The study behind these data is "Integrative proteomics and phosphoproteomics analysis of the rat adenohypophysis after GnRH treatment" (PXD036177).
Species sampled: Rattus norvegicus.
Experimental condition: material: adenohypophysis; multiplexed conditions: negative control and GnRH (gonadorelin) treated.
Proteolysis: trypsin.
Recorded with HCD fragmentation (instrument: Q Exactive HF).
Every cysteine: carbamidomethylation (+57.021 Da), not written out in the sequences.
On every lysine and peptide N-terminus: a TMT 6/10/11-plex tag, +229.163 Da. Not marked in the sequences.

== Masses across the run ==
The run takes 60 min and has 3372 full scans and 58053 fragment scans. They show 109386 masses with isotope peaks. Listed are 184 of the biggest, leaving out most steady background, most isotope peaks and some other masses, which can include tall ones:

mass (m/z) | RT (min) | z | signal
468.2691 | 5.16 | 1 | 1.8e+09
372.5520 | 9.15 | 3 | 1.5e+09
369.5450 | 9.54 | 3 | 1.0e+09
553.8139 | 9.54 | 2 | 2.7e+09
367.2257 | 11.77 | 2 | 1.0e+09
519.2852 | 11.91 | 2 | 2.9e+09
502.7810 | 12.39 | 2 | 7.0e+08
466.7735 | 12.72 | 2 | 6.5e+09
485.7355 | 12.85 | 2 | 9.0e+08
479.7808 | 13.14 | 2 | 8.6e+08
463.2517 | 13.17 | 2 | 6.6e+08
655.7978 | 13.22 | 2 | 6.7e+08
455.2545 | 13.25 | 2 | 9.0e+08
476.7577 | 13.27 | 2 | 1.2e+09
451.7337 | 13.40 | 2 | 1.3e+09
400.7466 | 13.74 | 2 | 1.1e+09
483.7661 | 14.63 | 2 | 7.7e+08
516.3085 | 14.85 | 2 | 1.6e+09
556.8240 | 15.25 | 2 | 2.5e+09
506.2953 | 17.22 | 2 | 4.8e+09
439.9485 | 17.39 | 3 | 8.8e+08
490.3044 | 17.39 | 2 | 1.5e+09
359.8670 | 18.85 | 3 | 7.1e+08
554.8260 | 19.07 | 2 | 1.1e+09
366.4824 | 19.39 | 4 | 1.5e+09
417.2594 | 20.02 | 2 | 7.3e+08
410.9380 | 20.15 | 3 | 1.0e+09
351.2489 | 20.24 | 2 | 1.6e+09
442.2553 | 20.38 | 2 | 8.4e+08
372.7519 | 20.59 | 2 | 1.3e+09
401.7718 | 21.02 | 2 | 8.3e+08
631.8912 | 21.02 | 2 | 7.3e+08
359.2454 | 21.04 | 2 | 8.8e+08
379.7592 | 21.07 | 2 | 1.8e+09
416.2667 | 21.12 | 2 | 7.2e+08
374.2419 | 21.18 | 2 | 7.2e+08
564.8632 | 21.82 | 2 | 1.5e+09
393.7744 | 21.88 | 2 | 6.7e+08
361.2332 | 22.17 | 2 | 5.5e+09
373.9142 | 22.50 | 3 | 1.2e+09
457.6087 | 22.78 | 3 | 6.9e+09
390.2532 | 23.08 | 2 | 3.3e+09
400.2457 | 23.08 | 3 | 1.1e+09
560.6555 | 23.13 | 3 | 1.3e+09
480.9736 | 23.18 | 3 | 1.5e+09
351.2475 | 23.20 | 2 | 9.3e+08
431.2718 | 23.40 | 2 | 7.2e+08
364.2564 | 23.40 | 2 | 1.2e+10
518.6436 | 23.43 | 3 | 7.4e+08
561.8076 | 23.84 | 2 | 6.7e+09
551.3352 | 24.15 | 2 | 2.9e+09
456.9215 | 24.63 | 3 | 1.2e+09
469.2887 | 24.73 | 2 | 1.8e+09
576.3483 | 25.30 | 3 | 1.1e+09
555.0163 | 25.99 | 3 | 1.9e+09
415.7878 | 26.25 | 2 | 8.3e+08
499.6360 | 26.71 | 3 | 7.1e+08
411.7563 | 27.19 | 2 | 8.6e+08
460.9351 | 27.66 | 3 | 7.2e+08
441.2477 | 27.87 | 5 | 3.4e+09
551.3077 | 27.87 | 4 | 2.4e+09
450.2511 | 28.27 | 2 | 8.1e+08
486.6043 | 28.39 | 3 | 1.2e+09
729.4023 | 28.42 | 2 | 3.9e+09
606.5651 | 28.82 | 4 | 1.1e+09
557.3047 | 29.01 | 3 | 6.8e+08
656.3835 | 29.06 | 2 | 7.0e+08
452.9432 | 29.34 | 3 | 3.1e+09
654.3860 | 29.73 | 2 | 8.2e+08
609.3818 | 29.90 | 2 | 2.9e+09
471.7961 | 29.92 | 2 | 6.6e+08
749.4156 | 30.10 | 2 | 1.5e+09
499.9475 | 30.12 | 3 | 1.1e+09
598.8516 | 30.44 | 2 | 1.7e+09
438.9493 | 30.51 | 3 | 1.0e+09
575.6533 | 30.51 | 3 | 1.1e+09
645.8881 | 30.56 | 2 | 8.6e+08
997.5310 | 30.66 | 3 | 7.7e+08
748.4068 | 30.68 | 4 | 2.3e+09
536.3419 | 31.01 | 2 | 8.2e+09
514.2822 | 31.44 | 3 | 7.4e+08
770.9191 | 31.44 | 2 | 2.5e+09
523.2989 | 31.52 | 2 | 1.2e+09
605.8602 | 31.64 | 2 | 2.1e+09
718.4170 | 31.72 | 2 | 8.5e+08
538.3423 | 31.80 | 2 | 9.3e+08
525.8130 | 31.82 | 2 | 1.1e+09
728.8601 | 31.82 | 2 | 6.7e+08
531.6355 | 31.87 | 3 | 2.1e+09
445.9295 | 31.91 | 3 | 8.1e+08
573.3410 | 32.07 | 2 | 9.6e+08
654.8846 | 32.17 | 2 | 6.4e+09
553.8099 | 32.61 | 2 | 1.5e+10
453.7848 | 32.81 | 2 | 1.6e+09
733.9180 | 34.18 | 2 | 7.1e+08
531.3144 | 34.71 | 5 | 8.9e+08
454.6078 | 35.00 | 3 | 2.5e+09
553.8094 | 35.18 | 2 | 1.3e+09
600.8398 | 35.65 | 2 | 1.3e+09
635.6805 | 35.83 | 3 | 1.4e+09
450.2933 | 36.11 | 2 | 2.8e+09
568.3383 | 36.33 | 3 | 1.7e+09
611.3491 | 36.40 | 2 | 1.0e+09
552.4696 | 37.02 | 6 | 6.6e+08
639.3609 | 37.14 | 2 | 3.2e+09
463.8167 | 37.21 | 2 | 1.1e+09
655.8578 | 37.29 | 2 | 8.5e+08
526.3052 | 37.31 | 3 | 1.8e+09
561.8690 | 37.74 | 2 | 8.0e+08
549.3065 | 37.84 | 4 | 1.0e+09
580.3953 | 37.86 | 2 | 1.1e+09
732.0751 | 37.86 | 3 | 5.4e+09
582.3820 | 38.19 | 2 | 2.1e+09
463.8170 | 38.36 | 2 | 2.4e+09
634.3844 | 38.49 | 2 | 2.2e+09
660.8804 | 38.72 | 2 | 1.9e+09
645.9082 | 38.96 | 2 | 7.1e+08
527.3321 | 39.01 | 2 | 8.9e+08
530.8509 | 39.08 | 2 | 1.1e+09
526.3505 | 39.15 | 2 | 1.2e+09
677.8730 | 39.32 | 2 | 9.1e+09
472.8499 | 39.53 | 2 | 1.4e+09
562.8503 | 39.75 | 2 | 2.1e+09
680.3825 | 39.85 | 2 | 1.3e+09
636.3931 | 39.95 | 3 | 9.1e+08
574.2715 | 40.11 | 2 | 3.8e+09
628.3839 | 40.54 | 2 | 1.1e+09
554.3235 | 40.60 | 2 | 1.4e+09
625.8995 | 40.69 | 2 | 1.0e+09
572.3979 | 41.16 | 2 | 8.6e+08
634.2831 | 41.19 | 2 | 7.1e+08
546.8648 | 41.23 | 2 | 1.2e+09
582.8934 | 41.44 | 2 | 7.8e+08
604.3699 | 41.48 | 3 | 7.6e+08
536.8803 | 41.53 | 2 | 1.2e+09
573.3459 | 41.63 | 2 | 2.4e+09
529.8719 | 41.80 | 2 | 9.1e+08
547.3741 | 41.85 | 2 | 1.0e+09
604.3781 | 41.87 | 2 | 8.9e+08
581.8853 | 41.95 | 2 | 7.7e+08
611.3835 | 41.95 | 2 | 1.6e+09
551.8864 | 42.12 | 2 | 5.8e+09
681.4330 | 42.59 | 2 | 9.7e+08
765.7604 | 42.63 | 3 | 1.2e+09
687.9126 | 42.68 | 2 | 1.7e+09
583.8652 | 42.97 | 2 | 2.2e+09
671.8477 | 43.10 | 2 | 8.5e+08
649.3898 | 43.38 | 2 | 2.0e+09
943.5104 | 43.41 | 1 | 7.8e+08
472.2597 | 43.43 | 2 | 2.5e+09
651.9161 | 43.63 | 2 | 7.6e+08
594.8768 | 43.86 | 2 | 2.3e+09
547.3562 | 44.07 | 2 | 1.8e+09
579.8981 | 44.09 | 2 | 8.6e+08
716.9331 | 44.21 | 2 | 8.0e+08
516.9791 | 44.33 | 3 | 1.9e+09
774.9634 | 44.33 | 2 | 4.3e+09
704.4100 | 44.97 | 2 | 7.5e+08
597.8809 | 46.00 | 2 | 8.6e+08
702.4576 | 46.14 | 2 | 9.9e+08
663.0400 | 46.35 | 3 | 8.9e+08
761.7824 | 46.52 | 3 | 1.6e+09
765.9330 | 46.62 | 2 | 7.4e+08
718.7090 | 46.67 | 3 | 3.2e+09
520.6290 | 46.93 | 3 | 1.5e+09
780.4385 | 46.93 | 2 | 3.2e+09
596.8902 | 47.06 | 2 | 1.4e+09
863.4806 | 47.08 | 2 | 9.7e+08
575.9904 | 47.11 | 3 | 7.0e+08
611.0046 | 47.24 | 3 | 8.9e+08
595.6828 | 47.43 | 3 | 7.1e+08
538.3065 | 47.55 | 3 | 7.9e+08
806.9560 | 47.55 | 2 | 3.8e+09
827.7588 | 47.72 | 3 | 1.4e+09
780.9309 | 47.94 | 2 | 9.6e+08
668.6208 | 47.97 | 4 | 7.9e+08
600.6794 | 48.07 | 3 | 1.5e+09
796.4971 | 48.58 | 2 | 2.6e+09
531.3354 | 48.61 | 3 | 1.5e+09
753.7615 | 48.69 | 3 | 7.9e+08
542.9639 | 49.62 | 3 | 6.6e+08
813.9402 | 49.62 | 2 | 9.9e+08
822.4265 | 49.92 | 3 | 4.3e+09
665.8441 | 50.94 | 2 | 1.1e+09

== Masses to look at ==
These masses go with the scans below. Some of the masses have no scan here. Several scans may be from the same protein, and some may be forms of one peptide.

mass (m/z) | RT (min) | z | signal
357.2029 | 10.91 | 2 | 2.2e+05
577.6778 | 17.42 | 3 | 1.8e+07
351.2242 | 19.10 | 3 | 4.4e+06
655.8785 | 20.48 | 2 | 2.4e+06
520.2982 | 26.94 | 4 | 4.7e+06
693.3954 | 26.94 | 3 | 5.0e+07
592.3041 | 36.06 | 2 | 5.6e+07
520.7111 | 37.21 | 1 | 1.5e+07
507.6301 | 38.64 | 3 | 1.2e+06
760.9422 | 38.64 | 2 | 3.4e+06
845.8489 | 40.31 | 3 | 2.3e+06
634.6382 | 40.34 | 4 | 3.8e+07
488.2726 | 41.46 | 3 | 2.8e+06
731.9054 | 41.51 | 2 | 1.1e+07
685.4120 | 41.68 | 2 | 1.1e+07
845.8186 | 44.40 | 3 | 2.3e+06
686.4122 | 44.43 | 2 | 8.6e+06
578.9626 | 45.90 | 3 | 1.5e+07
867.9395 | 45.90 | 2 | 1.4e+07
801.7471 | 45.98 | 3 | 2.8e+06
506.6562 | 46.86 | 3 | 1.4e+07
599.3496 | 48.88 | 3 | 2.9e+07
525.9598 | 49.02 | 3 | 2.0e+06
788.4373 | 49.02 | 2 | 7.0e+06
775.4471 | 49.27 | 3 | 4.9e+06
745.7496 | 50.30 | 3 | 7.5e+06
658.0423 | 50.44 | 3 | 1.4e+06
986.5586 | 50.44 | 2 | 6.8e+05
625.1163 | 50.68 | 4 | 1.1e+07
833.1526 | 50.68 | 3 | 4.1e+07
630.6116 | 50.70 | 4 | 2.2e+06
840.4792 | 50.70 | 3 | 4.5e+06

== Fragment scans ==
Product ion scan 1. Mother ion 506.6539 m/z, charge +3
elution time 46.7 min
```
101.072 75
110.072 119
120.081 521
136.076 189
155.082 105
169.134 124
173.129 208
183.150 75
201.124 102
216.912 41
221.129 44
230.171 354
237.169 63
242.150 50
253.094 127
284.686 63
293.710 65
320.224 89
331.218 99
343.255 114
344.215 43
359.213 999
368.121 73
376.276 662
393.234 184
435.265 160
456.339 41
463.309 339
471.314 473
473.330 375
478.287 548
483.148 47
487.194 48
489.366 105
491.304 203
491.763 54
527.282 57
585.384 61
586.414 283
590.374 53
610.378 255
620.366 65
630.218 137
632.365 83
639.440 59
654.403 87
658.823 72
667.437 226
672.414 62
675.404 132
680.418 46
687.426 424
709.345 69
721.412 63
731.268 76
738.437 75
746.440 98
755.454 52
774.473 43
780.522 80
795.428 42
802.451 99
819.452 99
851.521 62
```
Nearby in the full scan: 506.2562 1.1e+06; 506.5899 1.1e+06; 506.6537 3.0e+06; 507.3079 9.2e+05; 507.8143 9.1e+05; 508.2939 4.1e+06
Best hit: LQPVLQFSK
Conf.: 0.99
Not ruled out: none in contention
Fragment ions:
376.28: y(1)
463.31: y(2)
610.38: y(3)
738.44: y(4)
851.52: y(5)
343.26: b(1)
471.31: b(2)
667.44: b(4)
780.52: b(5)
721.41: y(4)-NH3
639.44: a(4)
101.07: Q immonium
120.08: F immonium
230.17: cleaved tag

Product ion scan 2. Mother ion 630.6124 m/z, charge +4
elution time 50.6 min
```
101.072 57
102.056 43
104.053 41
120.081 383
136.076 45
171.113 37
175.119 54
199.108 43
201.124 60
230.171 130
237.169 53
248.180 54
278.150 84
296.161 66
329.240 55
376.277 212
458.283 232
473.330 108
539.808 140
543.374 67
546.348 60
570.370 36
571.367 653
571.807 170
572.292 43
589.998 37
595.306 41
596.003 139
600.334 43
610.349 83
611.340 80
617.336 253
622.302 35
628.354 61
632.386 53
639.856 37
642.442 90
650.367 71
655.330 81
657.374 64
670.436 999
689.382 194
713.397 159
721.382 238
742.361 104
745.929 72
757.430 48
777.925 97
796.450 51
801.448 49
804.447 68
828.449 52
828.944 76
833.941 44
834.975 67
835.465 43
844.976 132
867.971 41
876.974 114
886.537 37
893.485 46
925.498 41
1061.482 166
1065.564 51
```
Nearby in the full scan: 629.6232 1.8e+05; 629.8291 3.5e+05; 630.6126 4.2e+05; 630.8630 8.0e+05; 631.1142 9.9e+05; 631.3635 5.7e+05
Best hit: no peptide assigned

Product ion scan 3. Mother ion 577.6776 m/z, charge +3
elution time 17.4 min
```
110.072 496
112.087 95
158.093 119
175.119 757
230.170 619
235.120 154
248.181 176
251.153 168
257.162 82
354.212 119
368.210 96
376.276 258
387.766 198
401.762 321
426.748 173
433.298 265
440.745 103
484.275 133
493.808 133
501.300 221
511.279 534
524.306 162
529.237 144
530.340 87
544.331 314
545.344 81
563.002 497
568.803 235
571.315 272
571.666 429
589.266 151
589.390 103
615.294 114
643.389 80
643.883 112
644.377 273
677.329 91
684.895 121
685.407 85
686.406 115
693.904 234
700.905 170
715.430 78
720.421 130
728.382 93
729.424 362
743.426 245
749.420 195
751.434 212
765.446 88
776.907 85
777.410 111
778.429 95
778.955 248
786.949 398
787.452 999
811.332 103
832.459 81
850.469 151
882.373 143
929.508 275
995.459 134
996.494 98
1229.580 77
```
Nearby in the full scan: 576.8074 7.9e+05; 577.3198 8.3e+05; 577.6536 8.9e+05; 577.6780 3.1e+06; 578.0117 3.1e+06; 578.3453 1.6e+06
Best hit: TNKPSTPTTAVR
Conf.: 0.99
Not ruled out: none in contention
Fragment ions:
175.12: y(1)
644.38: y(6)
832.46: y(8)
929.51: y(9)
643.88: y(10) 2+
700.91: y(11) 2+
401.76: b(3) 2+
493.81: b(5) 2+
544.33: b(6) 2+
643.39: b(8) 2+
693.90: b(9) 2+
729.42: b(10) 2+
778.96: b(11) 2+
158.09: y(1)-NH3
257.16: y(2)-NH3
728.38: y(7)-NH3
684.90: b(9)-H2O 2+
720.42: b(10)-H2O 2+
571.67: precursor-H2O 3+
112.09: R-NH3 immonium
230.17: cleaved tag

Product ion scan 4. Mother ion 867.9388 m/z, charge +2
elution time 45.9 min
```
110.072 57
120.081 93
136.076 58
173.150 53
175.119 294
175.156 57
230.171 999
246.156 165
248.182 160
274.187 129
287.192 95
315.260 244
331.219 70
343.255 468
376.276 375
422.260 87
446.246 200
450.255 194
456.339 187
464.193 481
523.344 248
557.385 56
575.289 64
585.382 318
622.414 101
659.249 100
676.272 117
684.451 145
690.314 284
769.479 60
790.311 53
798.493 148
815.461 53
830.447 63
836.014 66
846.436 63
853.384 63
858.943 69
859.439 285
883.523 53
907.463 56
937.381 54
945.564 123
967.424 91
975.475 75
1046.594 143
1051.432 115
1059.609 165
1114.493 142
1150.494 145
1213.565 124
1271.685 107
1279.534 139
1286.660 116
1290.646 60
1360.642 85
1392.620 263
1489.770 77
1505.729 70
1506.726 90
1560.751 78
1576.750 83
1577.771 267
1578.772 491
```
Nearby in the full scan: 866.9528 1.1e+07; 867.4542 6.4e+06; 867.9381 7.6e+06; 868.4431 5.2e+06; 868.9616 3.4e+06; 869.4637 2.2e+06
Best hit: ILEVNFNPDCER
Conf.: 0.99
Not ruled out: none in contention
Fragment ions:
175.12: y(1)
464.19: y(3)
676.27: y(5)
790.31: y(6)
937.38: y(7)
1051.43: y(8)
1150.49: y(9)
1279.53: y(10)
1392.62: y(11)
343.26: b(1)
456.34: b(2)
585.38: b(3)
684.45: b(4)
798.49: b(5)
945.56: b(6)
1059.61: b(7)
1271.69: b(9)
1560.75: b(11)
659.25: y(5)-NH3
315.26: a(1)
557.39: a(3)
858.94: precursor-H2O 2+
120.08: F immonium
230.17: cleaved tag

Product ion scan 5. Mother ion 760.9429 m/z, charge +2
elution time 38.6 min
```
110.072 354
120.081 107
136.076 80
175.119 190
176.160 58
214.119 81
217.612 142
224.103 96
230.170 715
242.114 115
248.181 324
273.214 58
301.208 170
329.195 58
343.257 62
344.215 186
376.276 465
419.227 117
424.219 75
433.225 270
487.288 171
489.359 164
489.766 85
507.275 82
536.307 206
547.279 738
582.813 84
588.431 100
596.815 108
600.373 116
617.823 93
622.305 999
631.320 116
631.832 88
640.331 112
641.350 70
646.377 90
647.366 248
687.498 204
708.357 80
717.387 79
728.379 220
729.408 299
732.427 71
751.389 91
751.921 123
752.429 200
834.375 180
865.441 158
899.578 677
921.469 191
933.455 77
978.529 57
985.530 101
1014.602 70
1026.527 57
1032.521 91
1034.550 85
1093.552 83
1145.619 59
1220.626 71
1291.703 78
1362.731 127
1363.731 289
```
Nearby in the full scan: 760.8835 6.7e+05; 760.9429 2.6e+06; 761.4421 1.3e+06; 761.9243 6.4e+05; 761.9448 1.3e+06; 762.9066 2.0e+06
Best hit: NYDPDVVLK
Conf.: 0.99
Not ruled out: none in contention
Fragment ions:
376.28: y(1)
489.36: y(2)
588.43: y(3)
687.50: y(4)
899.58: y(6)
1014.60: y(7)
344.22: b(1)
507.28: b(2)
622.31: b(3)
834.38: b(5)
933.46: b(6)
1032.52: b(7)
1145.62: b(8)
752.43: precursor-NH3 2+
136.08: Y immonium
230.17: cleaved tag

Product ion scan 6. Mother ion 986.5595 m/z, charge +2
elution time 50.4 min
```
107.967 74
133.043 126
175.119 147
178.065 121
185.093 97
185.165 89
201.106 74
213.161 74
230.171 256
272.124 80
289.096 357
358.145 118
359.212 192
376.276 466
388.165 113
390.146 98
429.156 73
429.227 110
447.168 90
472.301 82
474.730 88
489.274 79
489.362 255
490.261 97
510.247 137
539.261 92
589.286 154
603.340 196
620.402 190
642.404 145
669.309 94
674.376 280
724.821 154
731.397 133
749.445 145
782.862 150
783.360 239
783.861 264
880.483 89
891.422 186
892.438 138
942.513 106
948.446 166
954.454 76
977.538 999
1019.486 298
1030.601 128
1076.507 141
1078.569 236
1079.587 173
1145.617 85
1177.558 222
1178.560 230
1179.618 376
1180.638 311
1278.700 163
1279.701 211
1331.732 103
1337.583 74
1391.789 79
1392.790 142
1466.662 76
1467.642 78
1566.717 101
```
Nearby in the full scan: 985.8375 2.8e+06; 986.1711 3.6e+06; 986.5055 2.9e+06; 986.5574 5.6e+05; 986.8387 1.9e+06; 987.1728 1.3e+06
Best hit: ELGLNADLFQPASLVR
Conf.: 0.90
Not ruled out: none in contention
Fragment ions:
175.12: y(1)
1030.60: y(9)
1145.62: y(10)
359.21: b(1)
472.30: b(2)
642.40: b(4)
942.51: b(7)
977.54: precursor-H2O 2+
230.17: cleaved tag
Probably co-isolated: EMLAGCGAGTCQVIVTTPMEMLK, 3+, precursor 985.84. Ions: y(1) 376.28, y(2) 489.36, b(3) 603.34, y(3) 620.40, b(4) 674.38, b(5) 731.40, y(4) 749.45, y(5) 880.48, b(7) 948.45, b(8) 1019.49, b(9) 1076.51, b(10) 1177.56, y(9) 1278.70, b(11) 1337.58, y(10) 1391.79

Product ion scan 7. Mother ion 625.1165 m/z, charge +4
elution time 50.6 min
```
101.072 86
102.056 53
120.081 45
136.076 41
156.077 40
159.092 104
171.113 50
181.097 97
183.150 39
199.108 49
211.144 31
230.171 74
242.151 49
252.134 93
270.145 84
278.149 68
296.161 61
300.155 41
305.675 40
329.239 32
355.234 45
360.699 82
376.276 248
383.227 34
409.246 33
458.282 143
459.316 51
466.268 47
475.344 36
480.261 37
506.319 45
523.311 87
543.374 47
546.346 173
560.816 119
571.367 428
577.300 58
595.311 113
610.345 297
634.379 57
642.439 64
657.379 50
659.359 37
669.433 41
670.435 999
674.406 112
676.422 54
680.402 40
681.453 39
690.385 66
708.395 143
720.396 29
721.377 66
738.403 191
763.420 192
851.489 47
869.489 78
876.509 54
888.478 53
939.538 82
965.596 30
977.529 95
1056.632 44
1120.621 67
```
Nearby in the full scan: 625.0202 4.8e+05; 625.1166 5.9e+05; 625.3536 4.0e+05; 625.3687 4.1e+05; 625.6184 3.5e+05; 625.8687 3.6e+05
Best hit: VELVPPTLGEIPTAIQSM(+15.99)K
Conf.: 0.99
Not ruled out: none in contention
Fragment ions:
376.28: y(1)
523.31: y(2)
610.35: y(3)
305.68: y(3) 2+
738.40: y(4)
851.49: y(5)
1120.62: y(8)
560.82: y(8) 2+
329.24: b(1)
458.28: b(2)
571.37: b(3)
670.44: b(4)
965.60: b(7)
459.32: y(2)-CH4SO
546.35: y(3)-CH4SO
674.41: y(4)-CH4SO
720.40: y(4)-H2O
721.38: y(4)-NH3
360.70: y(4)-H2O 2+
1056.63: y(8)-CH4SO
543.37: a(3)
642.44: a(4)
171.11: int LG
181.10: int PT-H2O
183.15: int IP-CO
199.11: int PT
211.14: int IP
242.15: int IQ
252.13: int PTA-H2O
270.15: int PTA
278.15: int PPT-H2O
296.16: int PPT
300.16: int LGE
383.23: int IPTA
409.25: int PPTL
466.27: int PPTLG
595.31: int PPTLGE
101.07: Q immonium
102.06: E immonium
230.17: cleaved tag

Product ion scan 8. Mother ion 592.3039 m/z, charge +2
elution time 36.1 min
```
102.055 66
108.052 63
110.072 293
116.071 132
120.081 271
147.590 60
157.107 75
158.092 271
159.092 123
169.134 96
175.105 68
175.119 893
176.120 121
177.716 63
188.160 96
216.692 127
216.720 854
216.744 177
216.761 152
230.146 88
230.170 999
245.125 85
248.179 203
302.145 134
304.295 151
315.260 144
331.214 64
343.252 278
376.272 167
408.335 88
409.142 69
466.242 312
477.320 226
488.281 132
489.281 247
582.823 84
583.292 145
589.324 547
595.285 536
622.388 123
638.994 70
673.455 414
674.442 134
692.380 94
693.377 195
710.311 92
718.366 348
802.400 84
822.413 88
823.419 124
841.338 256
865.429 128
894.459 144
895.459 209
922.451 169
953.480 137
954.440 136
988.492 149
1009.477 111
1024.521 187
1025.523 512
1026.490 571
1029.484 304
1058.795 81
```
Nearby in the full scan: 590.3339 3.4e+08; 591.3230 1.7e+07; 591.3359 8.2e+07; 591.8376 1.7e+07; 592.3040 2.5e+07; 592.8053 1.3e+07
Best hit: IMDEFGSR
Conf.: 0.99
Not ruled out: none in contention
Fragment ions:
175.12: y(1)
466.24: y(4)
595.29: y(5)
710.31: y(6)
343.25: b(1)
589.32: b(3)
718.37: b(4)
865.43: b(5)
922.45: b(6)
1009.48: b(7)
157.11: y(1)-H2O
158.09: y(1)-NH3
245.13: y(2)-NH3
302.15: y(3)-NH3
315.26: a(1)
894.46: a(6)
583.29: precursor-H2O 2+
102.06: E immonium
120.08: F immonium
230.17: cleaved tag
176.12: y(1) isotope

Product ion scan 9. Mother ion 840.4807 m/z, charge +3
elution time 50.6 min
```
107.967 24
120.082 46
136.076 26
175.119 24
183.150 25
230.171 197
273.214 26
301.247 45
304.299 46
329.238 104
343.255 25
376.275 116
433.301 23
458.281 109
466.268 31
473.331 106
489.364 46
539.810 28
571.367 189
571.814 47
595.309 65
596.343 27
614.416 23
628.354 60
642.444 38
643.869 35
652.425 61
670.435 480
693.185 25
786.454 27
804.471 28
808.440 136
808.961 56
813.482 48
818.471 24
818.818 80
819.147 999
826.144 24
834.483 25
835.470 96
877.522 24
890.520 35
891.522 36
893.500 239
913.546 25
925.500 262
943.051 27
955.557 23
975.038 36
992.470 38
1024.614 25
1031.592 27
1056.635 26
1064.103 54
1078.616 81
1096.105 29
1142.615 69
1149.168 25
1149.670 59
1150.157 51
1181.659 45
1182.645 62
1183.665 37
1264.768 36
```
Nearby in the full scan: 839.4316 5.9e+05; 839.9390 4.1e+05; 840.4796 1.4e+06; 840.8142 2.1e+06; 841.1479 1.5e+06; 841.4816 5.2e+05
Best hit: unknown

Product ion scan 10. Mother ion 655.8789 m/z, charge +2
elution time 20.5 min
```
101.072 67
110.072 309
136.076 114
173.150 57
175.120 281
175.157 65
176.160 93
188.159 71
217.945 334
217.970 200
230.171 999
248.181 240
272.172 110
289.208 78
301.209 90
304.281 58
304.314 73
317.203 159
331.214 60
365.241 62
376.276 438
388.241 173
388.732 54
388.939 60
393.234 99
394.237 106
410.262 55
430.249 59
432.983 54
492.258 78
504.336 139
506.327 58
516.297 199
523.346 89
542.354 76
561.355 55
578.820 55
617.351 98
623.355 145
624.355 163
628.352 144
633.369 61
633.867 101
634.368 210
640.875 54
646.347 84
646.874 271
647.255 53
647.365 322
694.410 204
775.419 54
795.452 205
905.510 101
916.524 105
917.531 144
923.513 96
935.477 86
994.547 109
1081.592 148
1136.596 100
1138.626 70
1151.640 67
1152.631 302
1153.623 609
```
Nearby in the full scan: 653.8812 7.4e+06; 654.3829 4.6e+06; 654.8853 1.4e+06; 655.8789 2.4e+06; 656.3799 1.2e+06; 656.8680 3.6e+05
Best hit: SAQTGNFK
Conf.: 0.99
Not ruled out: none in contention
Fragment ions:
376.28: y(1)
523.35: y(2)
694.41: y(4)
795.45: y(5)
923.51: y(6)
994.55: y(7)
317.20: b(1)
388.24: b(2)
516.30: b(3)
617.35: b(4)
935.48: b(7)
506.33: y(2)-NH3
905.51: y(6)-H2O
289.21: a(1)
646.87: precursor-H2O 2+
647.37: precursor-NH3 2+
101.07: Q immonium
230.17: cleaved tag

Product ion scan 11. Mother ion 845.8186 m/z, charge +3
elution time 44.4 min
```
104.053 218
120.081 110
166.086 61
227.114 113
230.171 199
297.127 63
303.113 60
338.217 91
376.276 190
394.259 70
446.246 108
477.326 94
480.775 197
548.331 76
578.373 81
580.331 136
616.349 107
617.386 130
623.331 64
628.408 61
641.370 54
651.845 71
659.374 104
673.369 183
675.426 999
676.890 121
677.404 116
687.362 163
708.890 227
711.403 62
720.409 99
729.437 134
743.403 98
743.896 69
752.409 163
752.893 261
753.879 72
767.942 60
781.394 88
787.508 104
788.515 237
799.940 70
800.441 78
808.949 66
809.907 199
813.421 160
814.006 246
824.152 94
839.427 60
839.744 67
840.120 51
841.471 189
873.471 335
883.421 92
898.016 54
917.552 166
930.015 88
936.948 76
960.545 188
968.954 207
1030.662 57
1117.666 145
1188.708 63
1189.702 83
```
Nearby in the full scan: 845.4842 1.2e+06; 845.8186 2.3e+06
Best hit: KAEPM(+15.99)QWASLELPTTK isolated at M+2
Conf.: 0.85
Not ruled out: KAEP(+15.99)MQWASLELPTTK isolated at M+2 (0.15)
The site of the modification is ambiguous.
Fragment ions under the best match:
376.28: y(1)
477.33: y(2)
578.37: y(3)
675.43: y(4)
338.22: y(4) 2+
788.52: y(5)
917.55: y(6)
1117.67: y(8)
1188.71: y(9)
787.51: b(3)
394.26: b(3) 2+
580.33: b(6) 2+
673.37: b(7) 2+
708.89: b(8) 2+
752.41: b(9) 2+
808.95: b(10) 2+
873.47: b(11) 2+
930.02: b(12) 2+
743.40: b(9)-H2O 2+
743.90: b(9)-NH3 2+
799.94: b(10)-H2O 2+
800.44: b(10)-NH3 2+
104.05: M immonium
230.17: cleaved tag
1189.70: y(9) isotope

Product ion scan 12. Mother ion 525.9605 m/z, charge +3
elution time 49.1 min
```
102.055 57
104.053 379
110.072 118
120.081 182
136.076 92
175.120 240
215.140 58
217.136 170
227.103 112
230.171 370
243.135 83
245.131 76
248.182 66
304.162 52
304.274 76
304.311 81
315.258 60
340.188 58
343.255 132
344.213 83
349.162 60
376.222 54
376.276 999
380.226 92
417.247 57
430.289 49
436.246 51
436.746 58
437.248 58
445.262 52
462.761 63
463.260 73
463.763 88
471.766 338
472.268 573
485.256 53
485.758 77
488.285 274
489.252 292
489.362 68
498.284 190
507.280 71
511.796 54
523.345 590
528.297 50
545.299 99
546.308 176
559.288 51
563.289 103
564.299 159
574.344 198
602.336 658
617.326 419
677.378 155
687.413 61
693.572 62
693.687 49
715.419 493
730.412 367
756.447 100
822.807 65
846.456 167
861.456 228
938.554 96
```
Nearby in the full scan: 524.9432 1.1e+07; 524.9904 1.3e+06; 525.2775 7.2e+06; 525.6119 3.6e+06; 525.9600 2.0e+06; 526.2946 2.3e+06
Best hit: GN(+0.98)SIIMLEALER
Conf.: 0.95
Not ruled out: none in contention
Fragment ions:
175.12: y(1)
304.16: y(2)
417.25: y(3)
488.29: y(4)
617.33: y(5)
730.41: y(6)
861.46: y(7)
489.25: b(3)
602.34: b(4)
715.42: b(5)
846.46: b(6)
574.34: a(4)
102.06: E immonium
104.05: M immonium
230.17: cleaved tag

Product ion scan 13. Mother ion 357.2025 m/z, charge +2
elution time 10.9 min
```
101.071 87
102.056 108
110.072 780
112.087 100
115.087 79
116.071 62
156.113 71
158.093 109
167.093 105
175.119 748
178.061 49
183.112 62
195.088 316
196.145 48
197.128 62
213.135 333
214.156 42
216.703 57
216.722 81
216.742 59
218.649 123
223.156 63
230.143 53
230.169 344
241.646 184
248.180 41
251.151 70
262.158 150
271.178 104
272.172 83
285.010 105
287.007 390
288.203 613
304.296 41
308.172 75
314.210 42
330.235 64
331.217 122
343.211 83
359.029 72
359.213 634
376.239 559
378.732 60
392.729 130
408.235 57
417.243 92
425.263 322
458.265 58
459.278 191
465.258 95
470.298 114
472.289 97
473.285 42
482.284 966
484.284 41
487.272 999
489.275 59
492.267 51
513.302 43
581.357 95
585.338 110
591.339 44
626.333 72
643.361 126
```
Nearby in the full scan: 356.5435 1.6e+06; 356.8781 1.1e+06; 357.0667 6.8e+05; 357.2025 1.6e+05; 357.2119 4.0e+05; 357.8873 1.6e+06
Best hit: no reliable match

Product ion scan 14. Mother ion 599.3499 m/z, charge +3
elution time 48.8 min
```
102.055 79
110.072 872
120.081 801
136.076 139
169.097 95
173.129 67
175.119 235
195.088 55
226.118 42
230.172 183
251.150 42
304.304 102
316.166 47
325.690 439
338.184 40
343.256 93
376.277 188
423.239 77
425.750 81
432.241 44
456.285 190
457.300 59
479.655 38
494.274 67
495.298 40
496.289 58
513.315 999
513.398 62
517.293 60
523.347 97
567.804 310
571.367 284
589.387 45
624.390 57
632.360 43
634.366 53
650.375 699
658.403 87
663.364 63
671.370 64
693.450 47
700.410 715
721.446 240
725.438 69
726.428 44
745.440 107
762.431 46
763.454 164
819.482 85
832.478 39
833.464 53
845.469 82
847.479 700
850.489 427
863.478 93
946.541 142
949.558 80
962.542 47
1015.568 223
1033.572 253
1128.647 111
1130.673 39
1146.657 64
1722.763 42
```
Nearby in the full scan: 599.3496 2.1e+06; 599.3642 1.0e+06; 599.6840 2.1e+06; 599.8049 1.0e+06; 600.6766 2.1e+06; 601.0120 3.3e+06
Best hit: LLDEFVSLHGPALR
Conf.: 0.99
Not ruled out: none in contention
Fragment ions:
175.12: y(1)
456.29: y(4)
513.32: y(5)
650.38: y(6)
325.69: y(6) 2+
763.45: y(7)
850.49: y(8)
425.75: y(8) 2+
949.56: y(9)
343.26: b(1)
571.37: b(3)
700.41: b(4)
847.48: b(5)
946.54: b(6)
1033.57: b(7)
1146.66: b(8)
496.29: y(5)-NH3
832.48: y(8)-H2O
833.46: y(8)-NH3
1015.57: b(7)-H2O
1128.65: b(8)-H2O
819.48: a(5)
169.10: int PA
195.09: int HG
226.12: int GPA
251.15: int LH
338.18: int SLH
102.06: E immonium
110.07: H immonium
120.08: F immonium
230.17: cleaved tag
Probably co-isolated: VNYGVTVLPTFK, 3+, precursor 599.36. Ions: y(1) 376.28, y(2) 523.35, y(3) 624.39, b(4) 663.36, y(4) 721.45, b(5) 762.43, b(6) 863.48

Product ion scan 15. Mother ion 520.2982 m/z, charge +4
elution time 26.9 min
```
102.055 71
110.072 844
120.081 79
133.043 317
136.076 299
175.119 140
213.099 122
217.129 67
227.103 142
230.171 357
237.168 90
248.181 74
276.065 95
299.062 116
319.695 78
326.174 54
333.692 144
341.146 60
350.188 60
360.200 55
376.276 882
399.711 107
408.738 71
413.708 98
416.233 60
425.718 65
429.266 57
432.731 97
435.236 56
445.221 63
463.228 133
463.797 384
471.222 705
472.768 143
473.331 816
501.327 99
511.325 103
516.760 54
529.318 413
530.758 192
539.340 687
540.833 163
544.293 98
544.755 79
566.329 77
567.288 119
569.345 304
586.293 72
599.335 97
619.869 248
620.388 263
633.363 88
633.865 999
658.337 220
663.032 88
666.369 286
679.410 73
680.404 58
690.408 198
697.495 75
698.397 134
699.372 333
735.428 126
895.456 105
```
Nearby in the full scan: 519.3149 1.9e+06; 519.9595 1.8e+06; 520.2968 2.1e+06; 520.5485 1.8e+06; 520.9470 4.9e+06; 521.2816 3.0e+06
Best hit: KQPNPGGELCYK
Conf.: 0.99
Not ruled out: none in contention
Fragment ions:
376.28: y(1)
539.34: y(2)
699.37: y(3)
350.19: y(3) 2+
463.80: b(4) 2+
540.83: b(6) 2+
569.35: b(7) 2+
633.87: b(8) 2+
690.41: b(9) 2+
341.15: int PGGE
102.06: E immonium
133.04: C(cam) immonium
136.08: Y immonium
230.17: cleaved tag

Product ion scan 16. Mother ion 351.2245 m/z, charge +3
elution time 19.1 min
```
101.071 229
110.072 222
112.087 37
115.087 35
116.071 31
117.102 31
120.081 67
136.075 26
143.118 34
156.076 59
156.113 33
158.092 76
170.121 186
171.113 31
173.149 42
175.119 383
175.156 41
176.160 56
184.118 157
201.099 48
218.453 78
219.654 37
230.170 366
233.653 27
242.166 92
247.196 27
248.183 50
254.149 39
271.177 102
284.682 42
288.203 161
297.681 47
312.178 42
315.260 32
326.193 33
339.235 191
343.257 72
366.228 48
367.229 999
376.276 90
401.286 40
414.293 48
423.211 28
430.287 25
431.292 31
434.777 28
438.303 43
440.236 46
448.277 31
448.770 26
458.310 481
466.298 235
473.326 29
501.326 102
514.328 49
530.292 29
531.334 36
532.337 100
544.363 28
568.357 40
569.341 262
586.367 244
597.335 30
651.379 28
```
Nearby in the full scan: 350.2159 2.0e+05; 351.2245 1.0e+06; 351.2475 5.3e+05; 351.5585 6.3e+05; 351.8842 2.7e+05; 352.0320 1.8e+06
Best hit: HVQGILR
Conf.: 0.99
Not ruled out: none in contention
Fragment ions:
175.12: y(1)
288.20: y(2)
401.29: y(3)
458.31: y(4)
586.37: y(5)
367.23: b(1)
184.12: b(1) 2+
466.30: b(2)
233.65: b(2) 2+
297.68: b(3) 2+
651.38: b(4)
326.19: b(4) 2+
158.09: y(1)-NH3
271.18: y(2)-NH3
569.34: y(5)-NH3
339.24: a(1)
438.30: a(2)
143.12: int GI-CO
171.11: int GI
101.07: Q immonium
110.07: H immonium
112.09: R-NH3 immonium
230.17: cleaved tag

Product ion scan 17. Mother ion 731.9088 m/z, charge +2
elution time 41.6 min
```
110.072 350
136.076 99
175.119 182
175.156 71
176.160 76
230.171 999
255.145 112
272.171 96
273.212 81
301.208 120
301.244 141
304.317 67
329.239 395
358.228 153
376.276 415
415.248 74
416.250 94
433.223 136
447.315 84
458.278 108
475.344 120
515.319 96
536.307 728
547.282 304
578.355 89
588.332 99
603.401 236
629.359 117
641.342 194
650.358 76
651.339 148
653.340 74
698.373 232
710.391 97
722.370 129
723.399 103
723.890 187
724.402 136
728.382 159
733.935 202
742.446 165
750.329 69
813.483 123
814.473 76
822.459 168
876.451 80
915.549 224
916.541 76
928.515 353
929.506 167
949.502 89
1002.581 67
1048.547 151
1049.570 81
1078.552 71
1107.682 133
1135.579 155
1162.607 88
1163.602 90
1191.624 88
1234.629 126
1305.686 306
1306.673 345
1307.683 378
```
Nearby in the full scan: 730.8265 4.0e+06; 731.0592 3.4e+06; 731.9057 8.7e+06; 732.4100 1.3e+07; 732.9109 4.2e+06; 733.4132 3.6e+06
Best hit: AGGPEGPPWLPR
Conf.: 0.99
Not ruled out: none in contention
Fragment ions:
175.12: y(1)
272.17: y(2)
822.46: y(7)
1048.55: y(9)
1162.61: y(11)
301.21: b(1)
358.23: b(2)
415.25: b(3)
641.34: b(5)
698.37: b(6)
1078.55: b(9)
1191.62: b(10)
255.15: y(2)-NH3
273.21: a(1)
723.40: precursor-NH3 2+
230.17: cleaved tag
1163.60: y(11) isotope

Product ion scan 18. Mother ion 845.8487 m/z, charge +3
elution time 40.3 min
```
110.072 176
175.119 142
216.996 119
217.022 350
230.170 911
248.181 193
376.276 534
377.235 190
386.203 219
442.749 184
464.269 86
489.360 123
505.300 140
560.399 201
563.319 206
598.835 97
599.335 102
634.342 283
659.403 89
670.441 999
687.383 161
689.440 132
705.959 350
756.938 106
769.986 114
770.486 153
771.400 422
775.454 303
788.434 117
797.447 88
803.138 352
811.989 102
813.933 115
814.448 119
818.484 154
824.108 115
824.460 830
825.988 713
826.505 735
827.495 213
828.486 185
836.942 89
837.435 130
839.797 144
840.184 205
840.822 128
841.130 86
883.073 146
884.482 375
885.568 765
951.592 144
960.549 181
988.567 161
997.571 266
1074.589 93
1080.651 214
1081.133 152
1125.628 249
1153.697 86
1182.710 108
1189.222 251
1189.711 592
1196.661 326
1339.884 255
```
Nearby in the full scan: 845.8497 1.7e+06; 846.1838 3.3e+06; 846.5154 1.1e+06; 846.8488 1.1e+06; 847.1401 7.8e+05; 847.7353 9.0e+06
Best hit: FQEHIIQAPKPVEAIK
Conf.: 0.99
Not ruled out: none in contention
Fragment ions:
376.28: y(1)
489.36: y(2)
560.40: y(3)
689.44: y(4)
885.57: y(6)
1339.88: y(8)
670.44: y(8) 2+
705.96: y(9) 2+
769.99: y(10) 2+
883.07: y(12) 2+
951.59: y(13) 2+
377.24: b(1)
505.30: b(2)
634.34: b(3)
771.40: b(4)
386.20: b(4) 2+
884.48: b(5)
442.75: b(5) 2+
997.57: b(6)
1125.63: b(7)
563.32: b(7) 2+
1196.66: b(8)
598.84: b(8) 2+
825.99: b(10) 2+
988.57: b(13) 2+
1080.65: b(15) 2+
840.18: precursor-NH3 3+
110.07: H immonium
230.17: cleaved tag
599.34: b(8) 2+ isotope
770.49: y(10) 2+ isotope

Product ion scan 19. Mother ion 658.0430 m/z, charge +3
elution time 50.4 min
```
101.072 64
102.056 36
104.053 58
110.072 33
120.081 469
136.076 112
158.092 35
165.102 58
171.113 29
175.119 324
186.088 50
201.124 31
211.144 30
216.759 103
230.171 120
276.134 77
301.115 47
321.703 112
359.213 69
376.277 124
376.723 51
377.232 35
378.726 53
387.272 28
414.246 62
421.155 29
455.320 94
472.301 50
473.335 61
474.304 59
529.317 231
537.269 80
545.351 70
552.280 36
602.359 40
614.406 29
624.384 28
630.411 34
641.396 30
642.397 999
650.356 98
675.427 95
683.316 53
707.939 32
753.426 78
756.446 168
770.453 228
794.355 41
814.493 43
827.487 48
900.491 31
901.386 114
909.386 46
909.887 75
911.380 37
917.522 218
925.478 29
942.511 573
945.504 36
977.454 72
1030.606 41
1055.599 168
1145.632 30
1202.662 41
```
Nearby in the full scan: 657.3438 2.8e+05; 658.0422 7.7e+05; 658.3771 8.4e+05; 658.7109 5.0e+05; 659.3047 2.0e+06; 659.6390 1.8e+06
The same neutral mass as scan 6, in a different charge state and at about the same time. The peaks in common include that scan's b(1), b(2), b(4), b(7), y(1), y(9) and y(10).
Best hit: ELGLNADLFQPASLVR
Conf.: 0.99
Not ruled out: none in contention
Fragment ions:
175.12: y(1)
387.27: y(3)
474.30: y(4)
321.70: y(6) 2+
770.45: y(7)
917.52: y(8)
1030.61: y(9)
1145.63: y(10)
359.21: b(1)
472.30: b(2)
529.32: b(3)
642.40: b(4)
756.45: b(5)
827.49: b(6)
942.51: b(7)
1055.60: b(8)
1202.66: b(9)
158.09: y(1)-NH3
753.43: y(7)-NH3
376.72: y(7)-H2O 2+
900.49: y(8)-NH3
925.48: b(7)-NH3
614.41: a(4)
171.11: int LG
186.09: int NA
201.12: int SL
276.13: int FQ
301.12: int NAD
101.07: Q immonium
102.06: E immonium
120.08: F immonium
230.17: cleaved tag

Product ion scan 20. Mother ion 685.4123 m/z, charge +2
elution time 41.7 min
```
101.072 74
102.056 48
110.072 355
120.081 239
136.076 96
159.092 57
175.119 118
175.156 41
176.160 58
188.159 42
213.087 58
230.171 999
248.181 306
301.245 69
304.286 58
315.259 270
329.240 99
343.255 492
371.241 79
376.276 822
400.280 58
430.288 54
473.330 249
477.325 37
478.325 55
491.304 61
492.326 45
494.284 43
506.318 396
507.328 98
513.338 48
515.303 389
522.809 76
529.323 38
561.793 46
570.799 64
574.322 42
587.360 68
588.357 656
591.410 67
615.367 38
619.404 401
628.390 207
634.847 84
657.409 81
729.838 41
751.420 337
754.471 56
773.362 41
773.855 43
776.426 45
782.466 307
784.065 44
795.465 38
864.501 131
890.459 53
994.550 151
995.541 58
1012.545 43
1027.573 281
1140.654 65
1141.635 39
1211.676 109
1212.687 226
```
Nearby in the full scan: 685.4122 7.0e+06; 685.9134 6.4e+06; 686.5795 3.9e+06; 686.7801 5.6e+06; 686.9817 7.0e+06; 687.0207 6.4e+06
Best hit: IYIYPDK
Conf.: 0.99
Not ruled out: none in contention
Fragment ions:
376.28: y(1)
491.30: y(2)
588.36: y(3)
751.42: y(4)
864.50: y(5)
1027.57: y(6)
343.26: b(1)
506.32: b(2)
619.40: b(3)
782.47: b(4)
994.55: b(6)
315.26: a(1)
478.33: a(2)
591.41: a(3)
754.47: a(4)
213.09: int PD
136.08: Y immonium
230.17: cleaved tag

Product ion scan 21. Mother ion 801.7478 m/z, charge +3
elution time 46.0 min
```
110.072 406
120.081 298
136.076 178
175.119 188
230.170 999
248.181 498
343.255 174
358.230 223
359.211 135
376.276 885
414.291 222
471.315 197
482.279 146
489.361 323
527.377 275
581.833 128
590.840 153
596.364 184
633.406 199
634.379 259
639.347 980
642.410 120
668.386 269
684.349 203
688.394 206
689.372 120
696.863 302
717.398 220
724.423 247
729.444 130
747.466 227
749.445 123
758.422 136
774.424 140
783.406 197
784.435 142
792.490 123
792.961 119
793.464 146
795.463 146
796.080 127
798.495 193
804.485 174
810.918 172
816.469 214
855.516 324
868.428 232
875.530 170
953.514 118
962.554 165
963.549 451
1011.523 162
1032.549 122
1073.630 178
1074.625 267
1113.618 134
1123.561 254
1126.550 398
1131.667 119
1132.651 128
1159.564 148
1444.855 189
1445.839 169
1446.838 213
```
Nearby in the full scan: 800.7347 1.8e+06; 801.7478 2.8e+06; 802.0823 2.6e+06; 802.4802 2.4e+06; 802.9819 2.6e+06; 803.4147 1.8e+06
Best hit: FSNRPFALN(+0.98)DLDDYEK
Conf.: 0.75
Not ruled out: something else (0.25)
Fragment ions:
376.28: y(1)
668.39: y(3)
783.41: y(4)
1011.52: y(6)
1126.55: y(7)
581.83: b(8) 2+
639.35: b(9) 2+
696.86: b(10) 2+
810.92: b(12) 2+
868.43: b(13) 2+
717.40: b(4)-NH3
1032.55: b(7)-NH3
796.08: precursor-NH3 3+
120.08: F immonium
136.08: Y immonium
230.17: cleaved tag

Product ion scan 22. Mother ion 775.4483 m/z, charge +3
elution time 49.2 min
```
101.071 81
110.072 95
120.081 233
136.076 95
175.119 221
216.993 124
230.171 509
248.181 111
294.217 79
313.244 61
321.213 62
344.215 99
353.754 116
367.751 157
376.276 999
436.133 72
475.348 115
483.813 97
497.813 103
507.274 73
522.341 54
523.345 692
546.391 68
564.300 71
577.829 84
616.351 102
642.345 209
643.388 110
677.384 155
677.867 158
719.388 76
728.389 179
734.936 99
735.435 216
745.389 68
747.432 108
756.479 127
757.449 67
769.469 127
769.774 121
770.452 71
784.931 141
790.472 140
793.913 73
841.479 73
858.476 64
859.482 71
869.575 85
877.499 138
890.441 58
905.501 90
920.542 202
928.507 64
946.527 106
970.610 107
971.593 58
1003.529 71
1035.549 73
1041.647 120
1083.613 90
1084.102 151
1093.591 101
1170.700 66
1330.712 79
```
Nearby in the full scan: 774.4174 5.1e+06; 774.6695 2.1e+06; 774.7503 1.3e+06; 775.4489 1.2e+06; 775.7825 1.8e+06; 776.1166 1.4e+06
Best hit: KFPYCEATLLQQLVR
Conf.: 0.99
Not ruled out: none in contention
Fragment ions:
175.12: y(1)
643.39: y(5)
756.48: y(6)
970.61: y(8)
1041.65: y(9)
1170.70: y(10)
1330.71: y(11)
294.22: b(1) 2+
367.75: b(2) 2+
497.81: b(4) 2+
577.83: b(5) 2+
642.35: b(6) 2+
677.87: b(7) 2+
728.39: b(8) 2+
784.93: b(9) 2+
841.48: b(10) 2+
905.50: b(11) 2+
719.39: b(8)-H2O 2+
769.77: precursor-NH3 3+
101.07: Q immonium
120.08: F immonium
136.08: Y immonium
230.17: cleaved tag

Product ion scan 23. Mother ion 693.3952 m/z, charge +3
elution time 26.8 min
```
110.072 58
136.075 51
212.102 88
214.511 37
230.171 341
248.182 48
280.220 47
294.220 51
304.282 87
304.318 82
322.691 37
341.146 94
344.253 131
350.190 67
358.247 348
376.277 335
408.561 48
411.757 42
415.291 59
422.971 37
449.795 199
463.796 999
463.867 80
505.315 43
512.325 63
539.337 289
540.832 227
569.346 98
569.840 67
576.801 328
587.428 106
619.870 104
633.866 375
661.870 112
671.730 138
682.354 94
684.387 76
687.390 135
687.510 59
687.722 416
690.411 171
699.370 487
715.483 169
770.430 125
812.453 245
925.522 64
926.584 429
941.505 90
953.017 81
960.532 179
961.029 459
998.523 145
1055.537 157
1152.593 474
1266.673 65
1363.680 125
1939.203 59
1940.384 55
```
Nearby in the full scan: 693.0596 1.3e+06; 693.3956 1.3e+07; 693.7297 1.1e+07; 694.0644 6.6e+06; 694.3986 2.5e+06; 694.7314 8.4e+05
Same neutral mass as scan 15, at another charge and at about the same time. Recurring here: that scan's b(6) 2+, b(7) 2+, b(8) 2+, b(9) 2+, y(1), y(2), y(3) and y(3) 2+.
Best hit: KQPNPGGELCYK
Conf.: 0.99
Not ruled out: none in contention
Fragment ions:
376.28: y(1)
539.34: y(2)
699.37: y(3)
350.19: y(3) 2+
812.45: y(4)
941.51: y(5)
998.52: y(6)
1055.54: y(7)
1152.59: y(8)
576.80: y(8) 2+
1363.68: y(10)
682.35: y(10) 2+
587.43: b(1)
294.22: b(1) 2+
715.48: b(2)
358.25: b(2) 2+
926.58: b(4)
463.80: b(4) 2+
512.33: b(5) 2+
540.83: b(6) 2+
569.35: b(7) 2+
633.87: b(8) 2+
690.41: b(9) 2+
770.43: b(10) 2+
687.39: precursor-H2O 3+
687.72: precursor-NH3 3+
212.10: int PN
341.15: int PGGE
136.08: Y immonium
230.17: cleaved tag

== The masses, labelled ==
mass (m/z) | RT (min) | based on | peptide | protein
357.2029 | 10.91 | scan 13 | unknown | -
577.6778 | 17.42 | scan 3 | TNKPSTPTTAVR | Spast
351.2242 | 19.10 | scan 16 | HVQGILR | Snrpg
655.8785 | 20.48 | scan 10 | SAQTGNFK | Atp5mg
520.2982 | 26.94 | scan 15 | KQPNPGGELCYK | Ttll12
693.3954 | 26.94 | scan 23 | KQPNPGGELCYK | Ttll12
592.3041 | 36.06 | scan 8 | IMDEFGSR | Ttll12
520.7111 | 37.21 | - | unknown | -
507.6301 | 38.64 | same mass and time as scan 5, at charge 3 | NYDPDVVLK | Ttll12
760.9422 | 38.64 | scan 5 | NYDPDVVLK | Ttll12
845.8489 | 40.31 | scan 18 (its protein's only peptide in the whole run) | FQEHIIQAPKPVEAIK | Chordc1 (rests on one peptide)
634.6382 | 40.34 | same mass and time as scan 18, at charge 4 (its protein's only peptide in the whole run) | FQEHIIQAPKPVEAIK | Chordc1 (rests on one peptide)
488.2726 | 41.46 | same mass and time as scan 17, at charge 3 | AGGPEGPPWLPR | Ttll12
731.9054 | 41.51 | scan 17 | AGGPEGPPWLPR | Ttll12
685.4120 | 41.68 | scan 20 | IYIYPDK | Hectd3
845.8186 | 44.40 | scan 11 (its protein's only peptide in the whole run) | KAEPM(+15.99)QWASLELPTTK isolated at M+2 (site uncertain) | Chordc1 (rests on one peptide)
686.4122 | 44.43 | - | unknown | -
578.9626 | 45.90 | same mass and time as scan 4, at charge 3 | ILEVNFNPDCER | Ttll12
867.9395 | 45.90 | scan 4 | ILEVNFNPDCER | Ttll12
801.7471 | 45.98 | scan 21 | FSNRPFALN(+0.98)DLDDYEK (uncertain) | Ttll12, if the peptide is right
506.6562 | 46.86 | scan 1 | LQPVLQFSK | Spast
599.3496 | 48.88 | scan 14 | LLDEFVSLHGPALR | Ttll12
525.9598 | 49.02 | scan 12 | GN(+0.98)SIIMLEALER | Snrpg
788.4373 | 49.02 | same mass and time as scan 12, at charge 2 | GN(+0.98)SIIMLEALER | Snrpg
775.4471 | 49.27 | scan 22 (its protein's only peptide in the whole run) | KFPYCEATLLQQLVR | Ankmy2 (rests on one peptide)
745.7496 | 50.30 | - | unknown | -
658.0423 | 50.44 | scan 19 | ELGLNADLFQPASLVR | Hectd3
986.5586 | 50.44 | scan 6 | ELGLNADLFQPASLVR | Hectd3
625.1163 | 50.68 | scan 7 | VELVPPTLGEIPTAIQSM(+15.99)K | Atp5mg
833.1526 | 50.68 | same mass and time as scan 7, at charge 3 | VELVPPTLGEIPTAIQSM(+15.99)K | Atp5mg
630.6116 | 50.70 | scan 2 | unknown | -
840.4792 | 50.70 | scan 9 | unknown | -

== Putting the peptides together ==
- Scans 1 and 3: 2 peptides of Spastin (Spast, A0A0G2K590). These scans cover residues 195-203 and 295-306 of its 613 residues.
- Scans 4, 5, 8, 14, 15, 17 and 23: 6 peptides of Tubulin tyrosine ligase like 12 (Ttll12, D4A1Q9). These scans cover residues 71-84, 133-144, 237-244, 422-433, 560-568 and 647-658 of its 688 residues. Scan 21 may belong here too.
- Scans 6, 19 and 20: 2 peptides of E3 ubiquitin-protein ligase HECTD3 (Hectd3, F1LVZ9). These scans cover residues 377-392 and 802-808 of its 861 residues.
- Scans 7 and 10: 2 peptides of ATP synthase F(0) complex subunit g, mitochondrial (Atp5mg, Q6PDU7). These scans cover residues 36-54 and 59-66 of its 103 residues.
- Scans 11 and 18: 2 peptides of Cysteine and histidine-rich domain-containing protein 1 (Chordc1, D4A4T9). These scans cover residues 92-107 and 306-321 of its 331 residues.
- Scans 12 and 16: 2 peptides of Small nuclear ribonucleoprotein G (Snrpg, B5DEP7). These scans cover residues 26-32 and 64-75 of its 76 residues.